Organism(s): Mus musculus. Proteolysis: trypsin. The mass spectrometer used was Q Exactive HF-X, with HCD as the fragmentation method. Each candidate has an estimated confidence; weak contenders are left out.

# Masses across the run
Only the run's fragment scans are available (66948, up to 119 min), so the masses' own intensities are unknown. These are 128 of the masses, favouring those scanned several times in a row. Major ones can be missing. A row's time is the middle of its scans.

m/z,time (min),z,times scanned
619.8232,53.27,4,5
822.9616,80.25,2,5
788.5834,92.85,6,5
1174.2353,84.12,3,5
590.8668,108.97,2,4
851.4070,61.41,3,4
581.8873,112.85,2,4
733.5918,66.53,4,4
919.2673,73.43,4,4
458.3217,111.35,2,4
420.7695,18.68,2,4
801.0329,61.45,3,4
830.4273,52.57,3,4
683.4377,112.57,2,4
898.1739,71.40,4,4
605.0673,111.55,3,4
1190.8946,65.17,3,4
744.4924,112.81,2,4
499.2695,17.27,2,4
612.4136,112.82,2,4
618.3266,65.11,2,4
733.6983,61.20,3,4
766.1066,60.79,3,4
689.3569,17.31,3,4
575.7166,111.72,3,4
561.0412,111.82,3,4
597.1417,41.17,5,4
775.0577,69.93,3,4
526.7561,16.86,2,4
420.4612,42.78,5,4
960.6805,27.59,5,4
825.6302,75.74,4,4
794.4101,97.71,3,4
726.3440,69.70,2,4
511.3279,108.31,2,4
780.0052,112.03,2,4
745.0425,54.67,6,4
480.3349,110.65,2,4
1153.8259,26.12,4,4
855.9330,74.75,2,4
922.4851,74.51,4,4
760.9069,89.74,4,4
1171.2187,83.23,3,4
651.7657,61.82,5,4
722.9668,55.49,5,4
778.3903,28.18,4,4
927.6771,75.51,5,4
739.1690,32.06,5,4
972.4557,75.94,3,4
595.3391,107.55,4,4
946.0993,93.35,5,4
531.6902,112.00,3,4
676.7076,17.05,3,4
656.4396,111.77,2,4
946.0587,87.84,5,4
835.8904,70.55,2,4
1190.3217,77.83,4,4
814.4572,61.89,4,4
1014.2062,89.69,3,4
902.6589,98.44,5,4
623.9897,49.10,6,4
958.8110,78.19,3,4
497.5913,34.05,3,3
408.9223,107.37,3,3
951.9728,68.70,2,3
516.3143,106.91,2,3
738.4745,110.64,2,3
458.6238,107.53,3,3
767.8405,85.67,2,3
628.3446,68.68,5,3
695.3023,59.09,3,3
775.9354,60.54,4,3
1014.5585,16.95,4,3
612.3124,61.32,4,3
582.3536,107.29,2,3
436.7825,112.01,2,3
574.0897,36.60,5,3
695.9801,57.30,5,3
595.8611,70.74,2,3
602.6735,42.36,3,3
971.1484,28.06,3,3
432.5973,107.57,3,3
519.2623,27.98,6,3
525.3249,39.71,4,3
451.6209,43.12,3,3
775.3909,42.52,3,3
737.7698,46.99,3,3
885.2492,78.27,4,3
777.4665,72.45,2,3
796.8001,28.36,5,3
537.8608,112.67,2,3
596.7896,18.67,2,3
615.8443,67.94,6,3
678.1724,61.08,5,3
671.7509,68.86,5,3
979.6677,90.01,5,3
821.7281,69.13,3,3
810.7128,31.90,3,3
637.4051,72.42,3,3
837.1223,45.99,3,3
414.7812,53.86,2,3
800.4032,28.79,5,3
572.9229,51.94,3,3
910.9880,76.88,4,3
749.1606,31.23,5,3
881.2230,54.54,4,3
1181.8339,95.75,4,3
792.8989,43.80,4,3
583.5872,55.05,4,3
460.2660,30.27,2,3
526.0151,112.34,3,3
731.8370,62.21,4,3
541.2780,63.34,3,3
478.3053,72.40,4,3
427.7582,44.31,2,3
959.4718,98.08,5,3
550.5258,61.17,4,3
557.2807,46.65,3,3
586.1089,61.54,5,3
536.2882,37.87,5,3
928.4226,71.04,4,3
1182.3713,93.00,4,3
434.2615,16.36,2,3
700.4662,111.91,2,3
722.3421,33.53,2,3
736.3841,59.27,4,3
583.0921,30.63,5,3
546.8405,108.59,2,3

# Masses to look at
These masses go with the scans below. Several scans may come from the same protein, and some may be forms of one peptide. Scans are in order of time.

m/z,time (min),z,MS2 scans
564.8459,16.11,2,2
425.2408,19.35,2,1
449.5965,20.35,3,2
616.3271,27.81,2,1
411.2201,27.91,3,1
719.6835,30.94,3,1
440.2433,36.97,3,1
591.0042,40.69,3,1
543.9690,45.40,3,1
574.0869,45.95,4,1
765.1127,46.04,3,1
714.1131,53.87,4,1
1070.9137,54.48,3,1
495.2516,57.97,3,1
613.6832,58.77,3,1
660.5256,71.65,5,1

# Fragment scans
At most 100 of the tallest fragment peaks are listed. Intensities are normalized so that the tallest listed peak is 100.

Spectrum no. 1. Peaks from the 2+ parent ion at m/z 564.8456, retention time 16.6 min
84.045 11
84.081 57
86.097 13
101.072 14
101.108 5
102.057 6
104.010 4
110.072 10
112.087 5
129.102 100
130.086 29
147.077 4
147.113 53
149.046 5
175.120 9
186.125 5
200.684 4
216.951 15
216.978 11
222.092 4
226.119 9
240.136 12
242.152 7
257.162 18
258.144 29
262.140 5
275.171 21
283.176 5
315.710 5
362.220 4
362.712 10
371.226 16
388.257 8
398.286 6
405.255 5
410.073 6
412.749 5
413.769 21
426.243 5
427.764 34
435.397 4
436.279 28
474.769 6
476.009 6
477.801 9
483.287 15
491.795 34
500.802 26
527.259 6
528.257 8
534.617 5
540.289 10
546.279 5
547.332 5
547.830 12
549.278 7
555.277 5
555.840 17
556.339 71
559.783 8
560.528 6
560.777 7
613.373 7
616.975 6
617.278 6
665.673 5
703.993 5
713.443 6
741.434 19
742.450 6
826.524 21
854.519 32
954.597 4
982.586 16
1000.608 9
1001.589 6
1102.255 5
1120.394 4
Peak annotations: 147.113 -> y1 | 275.171 -> y2 | 388.257 -> y3 | 1000.608 -> y8 | 500.802 -> y8++ | 398.286 -> b3 | 613.373 -> b5 | 741.434 -> b6 | 371.226 -> b6++ | 854.519 -> b7 | 427.764 -> b7++ | 982.586 -> b8 | 491.795 -> b8++ | 129.102 -> y1-H2O | 130.086 -> y1-NH3 | 257.162 -> y2-H2O | 258.144 -> y2-NH3 | 362.220 -> b6-H2O++ | 362.712 -> b6-NH3++ | 483.287 -> b8-NH3++ | 101.108 -> a1 | 713.443 -> a6 | 826.524 -> a7 | 555.840 -> prec-H2O++ | 556.339 -> prec-NH3++ | 242.152 -> internal-QL | 84.045 -> imm. Q-NH3 | 84.081 -> imm. K-NH3 | 86.097 -> imm. L/I | 101.072 -> imm. Q | 112.087 -> imm. R-NH3
Peptide matches:
1) KLRQSQLQK (confidence 85%)
2) KLRQSQIQK (confidence 10%)
The sequence fits with Ile and with Leu.
From: Transcriptional repressor p66-beta (Gatad2b, Q8VHR5) (or a close relative)

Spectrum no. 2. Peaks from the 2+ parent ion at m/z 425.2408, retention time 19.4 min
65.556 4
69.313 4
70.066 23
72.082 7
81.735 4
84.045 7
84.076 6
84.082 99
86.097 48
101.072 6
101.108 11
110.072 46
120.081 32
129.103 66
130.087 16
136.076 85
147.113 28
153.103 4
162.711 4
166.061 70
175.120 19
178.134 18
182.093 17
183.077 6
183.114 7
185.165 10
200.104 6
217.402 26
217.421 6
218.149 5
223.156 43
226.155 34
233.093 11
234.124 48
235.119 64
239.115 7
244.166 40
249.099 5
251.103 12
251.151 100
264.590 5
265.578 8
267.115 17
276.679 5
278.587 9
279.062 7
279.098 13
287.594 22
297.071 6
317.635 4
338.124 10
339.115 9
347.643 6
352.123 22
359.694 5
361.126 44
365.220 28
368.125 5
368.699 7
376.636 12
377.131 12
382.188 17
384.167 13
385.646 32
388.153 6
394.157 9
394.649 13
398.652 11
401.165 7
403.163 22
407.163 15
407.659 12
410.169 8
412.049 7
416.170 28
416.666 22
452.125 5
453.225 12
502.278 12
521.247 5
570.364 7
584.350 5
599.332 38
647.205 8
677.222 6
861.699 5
Peak annotations: 147.113 -> y1 | 218.149 -> y2 | 365.220 -> y3 | 502.278 -> y4 | 599.332 -> y5 | 368.699 -> y6++ | 251.151 -> b2 | 129.103 -> y1-H2O | 130.087 -> y1-NH3 | 223.156 -> a2 | 382.188 -> internal-PHF | 453.225 -> internal-PHFA | 70.066 -> imm. P | 84.082 -> imm. K-NH3 | 86.097 -> imm. L/I | 101.108 -> imm. K | 110.072 -> imm. H | 120.081 -> imm. F
Peptide matches:
1) LHPHFAK (confidence 95%)
From: Hexokinase-2 (Hk2, O08528)

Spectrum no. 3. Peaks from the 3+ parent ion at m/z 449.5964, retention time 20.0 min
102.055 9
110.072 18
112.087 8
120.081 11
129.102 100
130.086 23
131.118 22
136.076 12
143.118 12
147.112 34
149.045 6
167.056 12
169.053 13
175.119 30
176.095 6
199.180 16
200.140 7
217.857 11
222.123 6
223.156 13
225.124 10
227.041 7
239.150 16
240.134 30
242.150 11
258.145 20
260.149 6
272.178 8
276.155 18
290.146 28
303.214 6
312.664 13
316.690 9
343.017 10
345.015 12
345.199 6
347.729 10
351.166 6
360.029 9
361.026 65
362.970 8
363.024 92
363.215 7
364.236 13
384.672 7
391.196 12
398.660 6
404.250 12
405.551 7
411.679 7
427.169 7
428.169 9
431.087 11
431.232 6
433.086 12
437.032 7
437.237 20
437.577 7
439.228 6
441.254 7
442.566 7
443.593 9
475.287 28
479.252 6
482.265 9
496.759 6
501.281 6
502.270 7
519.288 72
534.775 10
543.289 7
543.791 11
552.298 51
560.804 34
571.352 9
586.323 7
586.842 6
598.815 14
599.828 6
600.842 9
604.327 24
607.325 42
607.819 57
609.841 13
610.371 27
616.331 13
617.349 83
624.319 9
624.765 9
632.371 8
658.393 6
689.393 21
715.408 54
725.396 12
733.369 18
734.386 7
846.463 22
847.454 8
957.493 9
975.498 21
Peak annotations: 147.112 -> y1 | 276.155 -> y2 | 519.288 -> y4 | 260.149 -> y4++ | 632.371 -> y5 | 316.690 -> y5++ | 689.393 -> y6 | 345.199 -> y6++ | 560.804 -> y10++ | 617.349 -> y11++ | 571.352 -> b5 | 658.393 -> b6 | 715.408 -> b7 | 600.842 -> b11++ | 129.102 -> y1-H2O | 130.086 -> y1-NH3 | 258.145 -> y2-H2O | 501.281 -> y4-H2O | 502.270 -> y4-NH3 | 552.298 -> y10-NH3++ | 199.180 -> a2 | 443.593 -> prec-H2O+++ | 102.055 -> imm. E | 112.087 -> imm. R-NH3
Peptide matches:
1) IIRTSSGISREK (confidence 98%)
From: Protein FAM98B (Fam98b, Q80VD1)
Probably co-isolated: IQKELEEAKEK, charge 3, m/z 448.92; its peaks: 242.150 -> b2 | 404.250 -> y3 | 475.287 -> y4 | 604.327 -> y5 | 733.369 -> y6 | 975.498 -> y8

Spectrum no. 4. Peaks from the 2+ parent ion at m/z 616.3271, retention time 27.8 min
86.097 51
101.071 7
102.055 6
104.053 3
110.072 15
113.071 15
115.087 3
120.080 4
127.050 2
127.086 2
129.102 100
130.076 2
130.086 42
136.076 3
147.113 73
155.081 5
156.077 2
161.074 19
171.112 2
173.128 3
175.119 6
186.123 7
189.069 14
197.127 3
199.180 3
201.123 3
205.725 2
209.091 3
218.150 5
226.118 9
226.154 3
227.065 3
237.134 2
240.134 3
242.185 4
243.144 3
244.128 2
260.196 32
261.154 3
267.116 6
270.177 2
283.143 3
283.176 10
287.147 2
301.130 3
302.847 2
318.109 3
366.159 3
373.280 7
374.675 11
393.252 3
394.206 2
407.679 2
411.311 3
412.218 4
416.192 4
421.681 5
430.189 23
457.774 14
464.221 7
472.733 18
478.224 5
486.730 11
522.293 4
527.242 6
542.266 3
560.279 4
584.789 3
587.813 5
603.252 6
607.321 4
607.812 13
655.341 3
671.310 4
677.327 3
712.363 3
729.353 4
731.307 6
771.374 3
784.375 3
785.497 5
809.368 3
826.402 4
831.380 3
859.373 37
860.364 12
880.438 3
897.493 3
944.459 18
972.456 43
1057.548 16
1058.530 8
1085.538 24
Peak annotations: 147.113 -> y1 | 260.196 -> y2 | 373.280 -> y3 | 785.497 -> y6 | 393.252 -> y6++ | 457.774 -> y7++ | 522.293 -> y8++ | 587.813 -> y9++ | 189.069 -> b2 | 318.109 -> b3 | 603.252 -> b5 | 731.307 -> b6 | 366.159 -> b6++ | 859.373 -> b7 | 430.189 -> b7++ | 972.456 -> b8 | 486.730 -> b8++ | 1085.538 -> b9 | 129.102 -> y1-H2O | 130.086 -> y1-NH3 | 242.185 -> y2-H2O | 421.681 -> b7-NH3++ | 478.224 -> b8-NH3++ | 161.074 -> a2 | 831.380 -> a7 | 944.459 -> a8 | 1057.548 -> a9 | 607.321 -> prec-H2O++ | 607.812 -> prec-NH3++ | 542.266 -> internal-ERQQ | 86.097 -> imm. L/I | 101.071 -> imm. Q | 102.055 -> imm. E | 104.053 -> imm. M
Peptide matches:
1) GMEERQQLIK (confidence 99%)
From: Transcriptional repressor p66-beta (Gatad2b, Q8VHR5)

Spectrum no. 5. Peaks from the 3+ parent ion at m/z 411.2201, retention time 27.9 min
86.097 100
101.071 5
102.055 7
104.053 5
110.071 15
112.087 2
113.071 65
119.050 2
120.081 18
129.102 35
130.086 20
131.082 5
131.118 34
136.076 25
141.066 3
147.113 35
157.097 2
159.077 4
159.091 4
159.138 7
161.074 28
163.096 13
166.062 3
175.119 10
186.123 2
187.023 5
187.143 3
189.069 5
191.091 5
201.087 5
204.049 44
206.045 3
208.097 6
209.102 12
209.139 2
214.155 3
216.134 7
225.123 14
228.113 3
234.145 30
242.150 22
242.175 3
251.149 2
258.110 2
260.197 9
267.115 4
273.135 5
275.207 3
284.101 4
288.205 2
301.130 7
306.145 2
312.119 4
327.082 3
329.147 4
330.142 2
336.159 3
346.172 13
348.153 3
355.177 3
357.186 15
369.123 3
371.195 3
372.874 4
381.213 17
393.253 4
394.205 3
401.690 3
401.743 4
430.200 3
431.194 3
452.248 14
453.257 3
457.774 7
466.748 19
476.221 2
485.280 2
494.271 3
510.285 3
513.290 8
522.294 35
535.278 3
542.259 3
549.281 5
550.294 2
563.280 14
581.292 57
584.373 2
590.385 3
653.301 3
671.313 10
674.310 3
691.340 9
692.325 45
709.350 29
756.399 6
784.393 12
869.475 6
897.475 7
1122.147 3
Same neutral mass as scan 4, at another charge and at about the same time. Shared peaks include scan 4's b2, y1, y2, y6++, y7++ and y8++.
Peak annotations: 147.113 -> y1 | 260.197 -> y2 | 187.143 -> y3++ | 393.253 -> y6++ | 457.774 -> y7++ | 522.294 -> y8++ | 189.069 -> b2 | 129.102 -> y1-H2O | 130.086 -> y1-NH3 | 513.290 -> y8-H2O++ | 161.074 -> a2 | 86.097 -> imm. L/I | 101.071 -> imm. Q | 102.055 -> imm. E | 104.053 -> imm. M | 112.087 -> imm. R-NH3
Peptide matches:
1) GMEERQQLIK (confidence 99%)
From: Transcriptional repressor p66-beta (Gatad2b, Q8VHR5)
Probably co-isolated: LQEAFSK, charge 2, m/z 411.72; its peaks: 234.145 -> y2 | 242.150 -> b2 | 371.195 -> b3 | 381.213 -> y3 | 452.248 -> y4 | 581.292 -> y5 | 709.350 -> y6

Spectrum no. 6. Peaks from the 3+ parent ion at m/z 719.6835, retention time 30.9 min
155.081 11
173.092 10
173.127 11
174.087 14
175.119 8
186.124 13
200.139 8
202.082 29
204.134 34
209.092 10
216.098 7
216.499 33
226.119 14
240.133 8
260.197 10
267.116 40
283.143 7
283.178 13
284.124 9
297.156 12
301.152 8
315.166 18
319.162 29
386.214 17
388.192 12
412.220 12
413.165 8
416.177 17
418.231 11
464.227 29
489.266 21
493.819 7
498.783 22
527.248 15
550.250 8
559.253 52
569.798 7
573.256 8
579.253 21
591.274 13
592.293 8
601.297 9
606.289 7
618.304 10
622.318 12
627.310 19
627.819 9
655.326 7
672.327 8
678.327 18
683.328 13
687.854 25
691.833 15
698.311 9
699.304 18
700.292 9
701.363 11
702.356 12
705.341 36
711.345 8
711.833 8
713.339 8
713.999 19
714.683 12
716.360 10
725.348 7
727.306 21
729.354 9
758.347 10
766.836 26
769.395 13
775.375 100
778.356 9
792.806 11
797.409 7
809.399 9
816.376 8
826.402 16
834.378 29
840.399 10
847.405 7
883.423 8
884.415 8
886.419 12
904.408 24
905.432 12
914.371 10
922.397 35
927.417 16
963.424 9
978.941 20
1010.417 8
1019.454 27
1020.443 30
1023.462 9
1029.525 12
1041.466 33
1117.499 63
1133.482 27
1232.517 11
Peak annotations: 175.119 -> y1 | 464.227 -> y4 | 579.253 -> y5 | 678.327 -> y6 | 775.375 -> y7 | 388.192 -> y7++ | 904.408 -> y8 | 1019.454 -> y9 | 1133.482 -> y10 | 886.419 -> y16++ | 173.092 -> b2 | 386.214 -> b4 | 569.798 -> b11++ | 627.310 -> b12++ | 691.833 -> b13++ | 847.405 -> b16++ | 758.347 -> y7-NH3 | 155.081 -> b2-H2O | 618.304 -> b12-H2O++ | 683.328 -> b13-NH3++ | 713.999 -> prec-NH3+++ | 283.178 -> internal-PGK | 297.156 -> internal-GKE-H2O | 315.166 -> internal-GKE | 412.220 -> internal-PGKE
Peptide matches:
1) TAGRPGKENINDEPVDMSAR (confidence 99%)
From: Transcriptional repressor p66-beta (Gatad2b, Q8VHR5)

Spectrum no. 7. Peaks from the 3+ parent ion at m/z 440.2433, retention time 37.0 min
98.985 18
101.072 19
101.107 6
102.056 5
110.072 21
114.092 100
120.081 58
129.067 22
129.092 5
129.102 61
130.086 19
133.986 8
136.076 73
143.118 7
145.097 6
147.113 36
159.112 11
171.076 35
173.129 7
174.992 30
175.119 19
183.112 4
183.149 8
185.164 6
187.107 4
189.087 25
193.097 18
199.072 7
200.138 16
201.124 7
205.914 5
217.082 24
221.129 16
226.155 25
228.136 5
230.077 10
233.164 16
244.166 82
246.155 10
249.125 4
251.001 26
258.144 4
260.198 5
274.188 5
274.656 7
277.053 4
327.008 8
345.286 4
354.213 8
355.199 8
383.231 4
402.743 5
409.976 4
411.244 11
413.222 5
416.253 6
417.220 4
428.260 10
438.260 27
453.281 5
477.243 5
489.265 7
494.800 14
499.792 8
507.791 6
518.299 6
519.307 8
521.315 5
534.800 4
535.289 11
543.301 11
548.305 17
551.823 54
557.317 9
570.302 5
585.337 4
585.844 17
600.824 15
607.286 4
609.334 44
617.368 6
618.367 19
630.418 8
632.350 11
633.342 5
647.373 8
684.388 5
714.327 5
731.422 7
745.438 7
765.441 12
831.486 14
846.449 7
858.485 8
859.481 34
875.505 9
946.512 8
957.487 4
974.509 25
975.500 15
Peak annotations: 147.113 -> y1 | 244.166 -> y2 | 535.289 -> y4 | 402.743 -> y6++ | 875.505 -> y7 | 438.260 -> y7++ | 494.800 -> y8++ | 551.823 -> y9++ | 609.334 -> y10++ | 217.082 -> b2 | 129.102 -> y1-H2O | 130.086 -> y1-NH3 | 226.155 -> y2-H2O | 354.213 -> y3-H2O | 355.199 -> y3-NH3 | 858.485 -> y7-NH3 | 600.824 -> y10-NH3++ | 199.072 -> b2-H2O | 189.087 -> a2 | 101.072 -> imm. Q | 101.107 -> imm. K | 136.076 -> imm. Y
Peptide matches:
1) TDNIARIYQPK (confidence 99%)
From: Protein FAM98B (Fam98b, Q80VD1)

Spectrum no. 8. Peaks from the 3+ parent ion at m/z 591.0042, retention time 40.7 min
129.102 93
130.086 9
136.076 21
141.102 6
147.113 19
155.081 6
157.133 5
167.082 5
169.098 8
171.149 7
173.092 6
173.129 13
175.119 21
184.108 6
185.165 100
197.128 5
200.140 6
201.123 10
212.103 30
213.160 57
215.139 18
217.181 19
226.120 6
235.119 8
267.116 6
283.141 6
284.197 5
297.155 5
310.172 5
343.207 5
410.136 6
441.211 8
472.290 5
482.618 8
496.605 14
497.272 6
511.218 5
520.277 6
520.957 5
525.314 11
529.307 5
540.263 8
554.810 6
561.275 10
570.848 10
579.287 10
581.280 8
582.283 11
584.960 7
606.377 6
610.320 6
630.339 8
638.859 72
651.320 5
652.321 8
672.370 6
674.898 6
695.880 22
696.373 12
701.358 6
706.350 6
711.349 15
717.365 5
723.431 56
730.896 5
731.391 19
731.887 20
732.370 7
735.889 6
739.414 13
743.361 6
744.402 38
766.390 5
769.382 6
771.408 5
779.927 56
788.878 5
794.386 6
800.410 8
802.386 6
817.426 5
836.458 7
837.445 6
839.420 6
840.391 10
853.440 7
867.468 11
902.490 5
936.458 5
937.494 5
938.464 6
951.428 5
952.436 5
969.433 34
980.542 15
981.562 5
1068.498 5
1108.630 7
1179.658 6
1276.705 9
Peak annotations: 147.113 -> y1 | 739.414 -> y7 | 867.468 -> y8 | 1108.630 -> y10 | 554.810 -> y10++ | 1179.658 -> y11 | 1276.705 -> y12 | 638.859 -> y12++ | 695.880 -> y13++ | 744.402 -> y14++ | 496.605 -> y14+++ | 779.927 -> y15++ | 836.458 -> y16++ | 213.160 -> b2 | 284.197 -> b3 | 129.102 -> y1-H2O | 130.086 -> y1-NH3 | 630.339 -> y12-NH3++ | 735.889 -> y14-NH3++ | 771.408 -> y15-NH3++ | 185.165 -> a2 | 283.141 -> internal-APN | 297.155 -> internal-PAQ
Peptide matches:
1) VIAPNPAQLQGQRGPPK (confidence 99%)
From: Transcriptional repressor p66-beta (Gatad2b, Q8VHR5)

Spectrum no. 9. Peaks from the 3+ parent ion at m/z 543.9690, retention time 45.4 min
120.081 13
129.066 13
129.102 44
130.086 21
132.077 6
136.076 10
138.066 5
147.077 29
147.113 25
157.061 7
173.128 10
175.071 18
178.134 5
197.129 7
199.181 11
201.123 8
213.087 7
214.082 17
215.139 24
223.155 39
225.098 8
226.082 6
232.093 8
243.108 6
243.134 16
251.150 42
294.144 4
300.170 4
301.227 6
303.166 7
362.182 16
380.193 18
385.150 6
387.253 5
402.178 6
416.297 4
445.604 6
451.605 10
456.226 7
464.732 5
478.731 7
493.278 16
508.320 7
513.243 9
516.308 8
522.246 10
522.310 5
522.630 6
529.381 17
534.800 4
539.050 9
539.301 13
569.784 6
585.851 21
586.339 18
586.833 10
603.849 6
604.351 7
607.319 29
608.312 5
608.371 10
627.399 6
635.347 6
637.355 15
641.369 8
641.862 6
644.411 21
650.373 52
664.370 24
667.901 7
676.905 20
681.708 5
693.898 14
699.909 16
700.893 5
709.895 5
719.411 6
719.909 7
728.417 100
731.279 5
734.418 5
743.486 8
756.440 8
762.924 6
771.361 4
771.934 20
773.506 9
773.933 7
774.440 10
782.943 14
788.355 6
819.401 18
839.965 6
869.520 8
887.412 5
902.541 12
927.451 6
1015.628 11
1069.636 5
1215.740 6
Peak annotations: 147.113 -> y1 | 416.297 -> y3 | 529.381 -> y4 | 644.411 -> y5 | 743.486 -> y6 | 585.851 -> y10++ | 650.373 -> y11++ | 699.909 -> y12++ | 728.417 -> y13++ | 771.934 -> y14++ | 175.071 -> b2 | 232.093 -> b3 | 788.355 -> b8 | 887.412 -> b9 | 129.102 -> y1-H2O | 130.086 -> y1-NH3 | 641.369 -> y11-H2O++ | 641.862 -> y11-NH3++ | 719.411 -> y13-H2O++ | 719.909 -> y13-NH3++ | 762.924 -> y14-H2O++ | 157.061 -> b2-H2O | 214.082 -> b3-H2O | 147.077 -> a2
Peptide matches:
1) SSGVEGRDVVDLIRK (confidence 99%)
From: Hexokinase-2 (Hk2, O08528)

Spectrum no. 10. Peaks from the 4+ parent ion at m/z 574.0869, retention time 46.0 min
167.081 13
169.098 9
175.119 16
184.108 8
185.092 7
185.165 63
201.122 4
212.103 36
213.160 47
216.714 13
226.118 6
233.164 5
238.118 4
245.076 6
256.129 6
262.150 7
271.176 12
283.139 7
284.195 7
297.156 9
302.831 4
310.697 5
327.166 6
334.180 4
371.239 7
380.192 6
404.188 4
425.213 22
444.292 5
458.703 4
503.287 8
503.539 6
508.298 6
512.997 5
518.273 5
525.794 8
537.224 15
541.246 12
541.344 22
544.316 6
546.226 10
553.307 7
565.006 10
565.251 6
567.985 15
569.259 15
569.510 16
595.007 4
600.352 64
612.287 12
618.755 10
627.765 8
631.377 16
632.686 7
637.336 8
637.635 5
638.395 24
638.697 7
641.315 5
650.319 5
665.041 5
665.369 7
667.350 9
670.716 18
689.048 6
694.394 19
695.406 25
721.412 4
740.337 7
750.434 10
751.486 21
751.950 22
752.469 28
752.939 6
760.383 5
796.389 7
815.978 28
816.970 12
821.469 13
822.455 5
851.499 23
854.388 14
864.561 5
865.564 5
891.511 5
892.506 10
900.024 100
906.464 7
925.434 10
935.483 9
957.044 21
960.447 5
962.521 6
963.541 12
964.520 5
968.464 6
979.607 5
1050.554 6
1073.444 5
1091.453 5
Relative to scan 8, the neutral mass is about 522.33 Da heavier. Shared peaks include that scan's b2 and b3. Shifted by that mass, divided by the ion's charge: that scan's y10++ to 815.978 (y15++ here), y12++ to 900.024 (y17++ here), y13++ to 957.044 (y18++ here), y14+++ to 670.716 (y19+++ here).
Peak annotations: 175.119 -> y1 | 444.292 -> y4 | 541.344 -> y5 | 271.176 -> y5++ | 631.377 -> y12++ | 695.406 -> y13++ | 751.950 -> y14++ | 815.978 -> y15++ | 544.316 -> y15+++ | 851.499 -> y16++ | 900.024 -> y17++ | 600.352 -> y17+++ | 957.044 -> y18++ | 670.716 -> y19+++ | 503.287 -> y19++++ | 694.394 -> y20+++ | 213.160 -> b2 | 284.195 -> b3 | 891.511 -> y17-NH3++ | 185.165 -> a2 | 169.098 -> internal-AP | 184.108 -> internal-PN-CO | 212.103 -> internal-PN | 283.139 -> internal-APN | 297.156 -> internal-PAQ | 380.192 -> internal-APNP | 503.539 -> y19++++ isotope
Peptide matches:
1) VIAPNPAQLQGQRGPPKPGIVR (confidence 99%)
From: Transcriptional repressor p66-beta (Gatad2b, Q8VHR5)
Probably co-isolated: EDHGRGYFEYIEENKYSR, charge 4, m/z 573.76; its peaks: 245.076 -> b2 | 262.150 -> y2 | 425.213 -> y3 | 553.307 -> y4 | 667.350 -> y5 | 796.389 -> y6 | 925.434 -> y7 | 1091.453 -> b9

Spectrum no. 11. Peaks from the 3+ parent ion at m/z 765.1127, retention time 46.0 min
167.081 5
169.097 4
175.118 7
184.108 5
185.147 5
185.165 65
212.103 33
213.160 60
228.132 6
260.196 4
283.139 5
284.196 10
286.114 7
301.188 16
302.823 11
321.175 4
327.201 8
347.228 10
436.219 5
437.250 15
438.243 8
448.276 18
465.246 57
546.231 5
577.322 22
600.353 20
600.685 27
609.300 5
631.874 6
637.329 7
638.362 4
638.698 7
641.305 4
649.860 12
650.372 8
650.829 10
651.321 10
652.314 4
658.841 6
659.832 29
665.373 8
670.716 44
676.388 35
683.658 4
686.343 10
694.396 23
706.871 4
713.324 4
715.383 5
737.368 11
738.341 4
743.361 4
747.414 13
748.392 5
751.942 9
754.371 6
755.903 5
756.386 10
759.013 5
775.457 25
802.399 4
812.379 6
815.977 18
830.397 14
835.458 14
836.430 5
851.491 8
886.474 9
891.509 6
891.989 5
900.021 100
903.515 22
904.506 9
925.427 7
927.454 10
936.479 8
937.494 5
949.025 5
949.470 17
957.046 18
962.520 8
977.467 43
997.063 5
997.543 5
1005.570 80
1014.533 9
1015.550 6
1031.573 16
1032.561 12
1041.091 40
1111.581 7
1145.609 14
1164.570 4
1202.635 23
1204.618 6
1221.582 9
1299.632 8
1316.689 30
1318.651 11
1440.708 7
Same neutral mass as scan 10, at another charge and at about the same time. Recurring here: scan 10's y1, y14++, y15++, y16++, y17++, y18++, y19+++ and y20+++.
Peak annotations: 175.118 -> y1 | 751.942 -> y14++ | 815.977 -> y15++ | 851.491 -> y16++ | 900.021 -> y17++ | 957.046 -> y18++ | 1005.570 -> y19++ | 670.716 -> y19+++ | 1041.091 -> y20++ | 694.396 -> y20+++ | 213.160 -> b2 | 284.196 -> b3 | 891.509 -> y17-NH3++ | 997.063 -> y19-NH3++ | 1015.550 -> b10-NH3 | 755.903 -> b15-NH3++ | 185.165 -> a2 | 283.139 -> internal-APN
Peptide matches:
1) VIAPNPAQLQGQRGPPKPGIVR (confidence 90%)
From: Transcriptional repressor p66-beta (Gatad2b, Q8VHR5)
Probably co-isolated: VLNGNQQVVETSLK, charge 2, m/z 764.92; its peaks: 260.196 -> y2 | 327.201 -> b3 | 347.228 -> y3 | 448.276 -> y4 | 577.322 -> y5 | 676.388 -> y6 | 775.457 -> y7 | 903.515 -> y8 | 1031.573 -> y9 | 1145.609 -> y10 | 1202.635 -> y11

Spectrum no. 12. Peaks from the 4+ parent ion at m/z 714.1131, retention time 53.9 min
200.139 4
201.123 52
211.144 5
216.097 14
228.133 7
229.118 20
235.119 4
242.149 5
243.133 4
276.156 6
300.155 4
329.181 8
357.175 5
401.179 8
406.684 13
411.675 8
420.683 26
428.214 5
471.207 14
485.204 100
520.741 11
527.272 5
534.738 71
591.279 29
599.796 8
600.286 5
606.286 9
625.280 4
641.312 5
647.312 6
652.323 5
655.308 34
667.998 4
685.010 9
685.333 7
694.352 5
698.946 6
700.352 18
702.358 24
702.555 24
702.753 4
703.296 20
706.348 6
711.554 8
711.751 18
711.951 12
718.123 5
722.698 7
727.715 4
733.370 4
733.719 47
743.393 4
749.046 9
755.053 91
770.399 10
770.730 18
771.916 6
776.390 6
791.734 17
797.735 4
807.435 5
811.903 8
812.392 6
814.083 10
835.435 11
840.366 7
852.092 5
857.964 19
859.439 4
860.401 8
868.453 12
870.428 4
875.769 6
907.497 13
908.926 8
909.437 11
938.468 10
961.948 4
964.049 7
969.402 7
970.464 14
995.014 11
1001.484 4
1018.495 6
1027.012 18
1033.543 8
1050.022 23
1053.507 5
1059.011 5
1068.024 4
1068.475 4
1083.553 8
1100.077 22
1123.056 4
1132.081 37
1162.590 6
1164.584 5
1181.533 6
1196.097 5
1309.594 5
Peak annotations: 276.156 -> y2 | 625.280 -> y5 | 1053.507 -> y10 | 811.903 -> y15++ | 868.453 -> y16++ | 1050.022 -> y19++ | 700.352 -> y19+++ | 733.370 -> y20+++ | 776.390 -> y21+++ | 814.083 -> y22+++ | 852.092 -> y23+++ | 875.769 -> y24+++ | 229.118 -> b2 | 300.155 -> b3 | 527.272 -> b5 | 1001.484 -> b19++ | 667.998 -> b19+++ | 859.439 -> y16-H2O++ | 835.435 -> b8-NH3 | 770.399 -> b14-H2O++ | 201.123 -> a2
Peptide matches:
1) DLANLEVPHELPTKQDGSGVKGYEEK (confidence 90%)
From: Transcriptional repressor p66-beta (Gatad2b, Q8VHR5)

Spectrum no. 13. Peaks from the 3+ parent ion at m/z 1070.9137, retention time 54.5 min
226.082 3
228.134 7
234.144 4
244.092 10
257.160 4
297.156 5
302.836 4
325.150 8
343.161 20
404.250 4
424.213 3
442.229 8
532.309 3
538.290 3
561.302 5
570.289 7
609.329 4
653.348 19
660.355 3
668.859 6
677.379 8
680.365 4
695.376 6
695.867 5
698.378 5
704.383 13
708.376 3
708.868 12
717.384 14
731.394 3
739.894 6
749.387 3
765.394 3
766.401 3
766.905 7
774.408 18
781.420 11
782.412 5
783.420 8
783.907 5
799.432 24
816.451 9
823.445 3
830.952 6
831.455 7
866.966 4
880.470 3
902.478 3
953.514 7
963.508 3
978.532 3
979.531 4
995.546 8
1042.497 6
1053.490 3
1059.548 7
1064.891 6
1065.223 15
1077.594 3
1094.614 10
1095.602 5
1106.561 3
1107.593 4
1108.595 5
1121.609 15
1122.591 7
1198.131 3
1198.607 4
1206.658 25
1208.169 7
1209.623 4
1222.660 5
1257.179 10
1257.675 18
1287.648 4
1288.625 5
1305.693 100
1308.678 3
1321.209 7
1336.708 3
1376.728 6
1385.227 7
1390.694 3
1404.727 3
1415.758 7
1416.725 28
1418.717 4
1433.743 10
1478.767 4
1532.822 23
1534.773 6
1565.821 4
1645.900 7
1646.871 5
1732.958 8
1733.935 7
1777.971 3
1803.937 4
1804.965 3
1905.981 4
Peak annotations: 234.144 -> y2 | 404.250 -> y4 | 532.309 -> y5 | 660.355 -> y6 | 717.384 -> y7 | 816.451 -> y8 | 953.514 -> y9 | 1121.609 -> y11 | 561.302 -> y11++ | 1305.693 -> y13 | 653.348 -> y13++ | 1433.743 -> y14 | 1532.822 -> y15 | 766.905 -> y15++ | 1645.900 -> y16 | 823.445 -> y16++ | 1732.958 -> y17 | 866.966 -> y17++ | 1803.937 -> y18 | 902.478 -> y18++ | 1108.595 -> y22++ | 1206.658 -> y24++ | 1257.179 -> y25++ | 1321.209 -> y26++ | 1385.227 -> y27++ | 244.092 -> b2 | 343.161 -> b3 | 442.229 -> b4 | 570.289 -> b5 | 698.378 -> b6 | 799.432 -> b7 | 995.546 -> b9 | 1094.614 -> b10 | 1222.660 -> b11 | 1336.708 -> b12 | 668.859 -> b12++ | 704.383 -> b13++ | 1478.767 -> b14 | 739.894 -> b14++ | 1565.821 -> b15 | 783.420 -> b15++ | 1777.971 -> b17 | 1198.131 -> b23++ | 1415.758 -> y14-H2O | 1416.725 -> y14-NH3 | 708.376 -> y14-H2O++ | 708.868 -> y14-NH3++ | 1376.728 -> y27-NH3++ | 226.082 -> b2-H2O | 325.150 -> b3-H2O | 424.213 -> b4-H2O | 680.365 -> b6-H2O | 781.420 -> b7-H2O | 782.412 -> b7-NH3 | 978.532 -> b9-NH3 | 1077.594 -> b10-NH3 | 695.376 -> b13-H2O++ | 695.867 -> b13-NH3++ | 731.394 -> b14-NH3++ | 774.408 -> b15-H2O++ | 830.952 -> b16-H2O++ | 831.455 -> b16-NH3++ | 1064.891 -> prec-H2O+++ | 1065.223 -> prec-NH3+++ | 228.134 -> internal-VQ | 257.160 -> internal-QK | 609.329 -> internal-PVVQNA | 979.531 -> b9-NH3 isotope | 1257.675 -> y25++ isotope
Peptide matches:
1) ENVVQKTPVVQNAASIVQPSPAHVGQQGLSK (confidence 99%)
From: Transcriptional repressor p66-beta (Gatad2b, Q8VHR5)

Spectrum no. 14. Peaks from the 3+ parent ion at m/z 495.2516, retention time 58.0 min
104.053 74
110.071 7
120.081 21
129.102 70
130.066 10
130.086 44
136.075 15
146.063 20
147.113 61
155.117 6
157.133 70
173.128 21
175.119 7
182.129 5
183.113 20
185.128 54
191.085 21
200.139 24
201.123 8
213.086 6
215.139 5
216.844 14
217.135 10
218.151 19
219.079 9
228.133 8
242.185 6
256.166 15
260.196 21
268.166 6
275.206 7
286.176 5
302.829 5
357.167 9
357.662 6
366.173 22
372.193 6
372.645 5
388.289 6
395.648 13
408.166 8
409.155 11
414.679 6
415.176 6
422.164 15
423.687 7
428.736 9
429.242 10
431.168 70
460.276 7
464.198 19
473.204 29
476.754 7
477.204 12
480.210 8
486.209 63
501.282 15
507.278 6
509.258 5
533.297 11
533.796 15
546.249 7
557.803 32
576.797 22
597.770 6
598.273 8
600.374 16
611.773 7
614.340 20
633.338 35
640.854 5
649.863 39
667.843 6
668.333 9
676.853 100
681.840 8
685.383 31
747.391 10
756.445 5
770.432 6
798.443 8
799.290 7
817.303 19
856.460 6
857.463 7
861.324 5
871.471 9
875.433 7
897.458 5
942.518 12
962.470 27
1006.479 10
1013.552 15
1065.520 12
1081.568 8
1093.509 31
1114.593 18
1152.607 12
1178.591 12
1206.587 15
Peak annotations: 147.113 -> y1 | 260.196 -> y2 | 576.797 -> y9++ | 633.338 -> y10++ | 676.853 -> y11++ | 219.079 -> b2 | 1093.509 -> b9 | 129.102 -> y1-H2O | 130.086 -> y1-NH3 | 242.185 -> y2-H2O | 667.843 -> y11-H2O++ | 668.333 -> y11-NH3++ | 357.662 -> b6-NH3++ | 191.085 -> a2 | 1065.520 -> a9 | 104.053 -> imm. M | 120.081 -> imm. F
Peptide matches:
1) MSLNERFTNMLK (confidence 99%)
From: Chromatin target of PRMT1 protein (Chtop, Q9CY57)
Probably co-isolated: LAALTAADRVPWAK, charge 3, m/z 494.95; its peaks: 185.128 -> b2 | 218.151 -> y2 | 256.166 -> b3 | 501.282 -> y4 | 942.518 -> y8 | 1013.552 -> y9 | 1114.593 -> y10

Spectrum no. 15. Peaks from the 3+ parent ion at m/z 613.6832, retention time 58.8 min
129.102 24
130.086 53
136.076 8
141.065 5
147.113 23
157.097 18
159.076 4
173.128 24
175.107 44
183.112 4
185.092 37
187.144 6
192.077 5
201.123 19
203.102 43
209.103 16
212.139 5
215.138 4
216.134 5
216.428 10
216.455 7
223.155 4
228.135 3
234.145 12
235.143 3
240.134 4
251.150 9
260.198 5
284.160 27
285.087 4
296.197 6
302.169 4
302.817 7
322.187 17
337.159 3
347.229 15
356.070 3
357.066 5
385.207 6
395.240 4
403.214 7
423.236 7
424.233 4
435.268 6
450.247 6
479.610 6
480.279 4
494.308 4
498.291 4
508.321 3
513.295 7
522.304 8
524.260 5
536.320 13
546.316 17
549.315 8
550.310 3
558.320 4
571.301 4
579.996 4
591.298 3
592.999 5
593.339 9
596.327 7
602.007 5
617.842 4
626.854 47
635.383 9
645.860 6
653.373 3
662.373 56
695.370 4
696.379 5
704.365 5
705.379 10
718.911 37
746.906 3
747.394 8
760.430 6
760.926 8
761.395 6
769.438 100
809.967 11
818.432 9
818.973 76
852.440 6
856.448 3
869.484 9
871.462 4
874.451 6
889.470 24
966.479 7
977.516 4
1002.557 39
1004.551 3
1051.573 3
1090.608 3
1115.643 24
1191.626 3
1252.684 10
Peak annotations: 147.113 -> y1 | 234.145 -> y2 | 347.229 -> y3 | 591.298 -> y5 | 747.394 -> y6 | 818.432 -> y7 | 889.470 -> y8 | 1002.557 -> y9 | 1115.643 -> y10 | 558.320 -> y10++ | 1252.684 -> y11 | 626.854 -> y11++ | 662.373 -> y12++ | 718.911 -> y13++ | 769.438 -> y14++ | 513.295 -> y14+++ | 818.973 -> y15++ | 546.316 -> y15+++ | 869.484 -> y16++ | 579.996 -> y16+++ | 203.102 -> b2 | 302.169 -> b3 | 403.214 -> b4 | 746.906 -> b14++ | 129.102 -> y1-H2O | 130.086 -> y1-NH3 | 216.134 -> y2-H2O | 871.462 -> y8-H2O | 549.315 -> y10-H2O++ | 617.842 -> y11-H2O++ | 653.373 -> y12-H2O++ | 760.430 -> y14-H2O++ | 760.926 -> y14-NH3++ | 809.967 -> y15-H2O++ | 185.092 -> b2-H2O | 284.160 -> b3-H2O | 385.207 -> b4-H2O | 498.291 -> b5-H2O | 175.107 -> a2 | 173.128 -> internal-TV-CO | 183.112 -> internal-TV-H2O | 187.144 -> internal-TL-CO | 201.123 -> internal-TV | 209.103 -> internal-AH | 215.138 -> internal-TL | 223.155 -> internal-HL-CO | 251.150 -> internal-HL | 322.187 -> internal-LAH | 423.236 -> internal-TLAH | 435.268 -> internal-LAHL
Peptide matches:
1) TTVTLAHLLAAREDLSK (confidence 99%)
From: Protein FAM98B (Fam98b, Q80VD1)

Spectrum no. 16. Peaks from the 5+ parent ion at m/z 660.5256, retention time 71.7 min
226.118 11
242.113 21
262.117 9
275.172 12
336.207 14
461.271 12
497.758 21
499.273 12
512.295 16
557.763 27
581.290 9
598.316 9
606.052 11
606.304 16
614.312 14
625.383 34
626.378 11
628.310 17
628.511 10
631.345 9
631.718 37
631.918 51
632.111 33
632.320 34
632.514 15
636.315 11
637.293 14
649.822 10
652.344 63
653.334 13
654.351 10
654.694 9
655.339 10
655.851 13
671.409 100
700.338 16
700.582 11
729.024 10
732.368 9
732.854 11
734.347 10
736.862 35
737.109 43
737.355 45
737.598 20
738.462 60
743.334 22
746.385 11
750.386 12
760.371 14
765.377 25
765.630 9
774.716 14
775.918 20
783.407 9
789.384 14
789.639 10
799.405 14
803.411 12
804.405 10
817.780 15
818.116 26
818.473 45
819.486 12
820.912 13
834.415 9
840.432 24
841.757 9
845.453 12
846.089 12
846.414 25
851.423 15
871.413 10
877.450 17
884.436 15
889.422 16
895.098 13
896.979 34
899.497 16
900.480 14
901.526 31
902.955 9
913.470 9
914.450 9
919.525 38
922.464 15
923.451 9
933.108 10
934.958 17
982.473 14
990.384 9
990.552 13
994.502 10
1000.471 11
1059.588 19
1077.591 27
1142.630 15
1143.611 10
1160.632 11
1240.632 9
Peak annotations: 275.172 -> y3 | 628.310 -> y6 | 743.334 -> y7 | 871.413 -> y8 | 1000.471 -> y9 | 636.315 -> y12++ | 737.355 -> y14++ | 652.344 -> y18+++ | 729.024 -> y20+++ | 774.716 -> y21+++ | 846.089 -> y23+++ | 895.098 -> y24+++ | 933.108 -> y25+++ | 631.718 -> y28^5 | 242.113 -> b3 | 557.763 -> b10++ | 913.470 -> b16++ | 700.338 -> b19+++ | 982.473 -> y9-H2O | 631.918 -> y28^5 isotope
Peptide matches:
1) SGPLFNFDVHDDVRLLSDATVEKDESHAGK (confidence 99%)
From: Protein FAM50A (Fam50a, Q9WV03)

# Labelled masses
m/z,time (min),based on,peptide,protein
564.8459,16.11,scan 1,KLRQSQLQK,Gatad2b (or a close relative)
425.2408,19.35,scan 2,LHPHFAK,Hk2
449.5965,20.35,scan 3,IIRTSSGISREK,Fam98b
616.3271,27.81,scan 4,GMEERQQLIK,Gatad2b
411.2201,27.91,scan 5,GMEERQQLIK,Gatad2b
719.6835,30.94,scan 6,TAGRPGKENINDEPVDMSAR,Gatad2b
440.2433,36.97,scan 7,TDNIARIYQPK,Fam98b
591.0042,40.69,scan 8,VIAPNPAQLQGQRGPPK,Gatad2b
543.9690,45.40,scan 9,SSGVEGRDVVDLIRK,Hk2
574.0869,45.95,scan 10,VIAPNPAQLQGQRGPPKPGIVR,Gatad2b
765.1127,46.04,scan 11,VIAPNPAQLQGQRGPPKPGIVR,Gatad2b
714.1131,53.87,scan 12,DLANLEVPHELPTKQDGSGVKGYEEK,Gatad2b
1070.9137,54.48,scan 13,ENVVQKTPVVQNAASIVQPSPAHVGQQGLSK,Gatad2b
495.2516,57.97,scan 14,MSLNERFTNMLK,Chtop
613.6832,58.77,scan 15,TTVTLAHLLAAREDLSK,Fam98b
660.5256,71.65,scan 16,SGPLFNFDVHDDVRLLSDATVEKDESHAGK,Fam50a

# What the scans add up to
- Scans 1, 4, 5, 6, 8, 10, 11, 12 and 13: 7 peptides of Transcriptional repressor p66-beta (Gatad2b, Q8VHR5). These scans cover residues 53-78, 92-111, 159-168, 186-225 and 266-287 of its 594 residues. 1 of the peptides could also come from a close relative.
- Scans 2 and 9: 2 peptides of Hexokinase-2 (Hk2, O08528). These scans cover residues 177-191 and 867-873 of its 917 residues.
- Scans 3, 7 and 15: 3 peptides of Protein FAM98B (Fam98b, Q80VD1). These scans cover residues 246-256 and 264-292 of its 429 residues.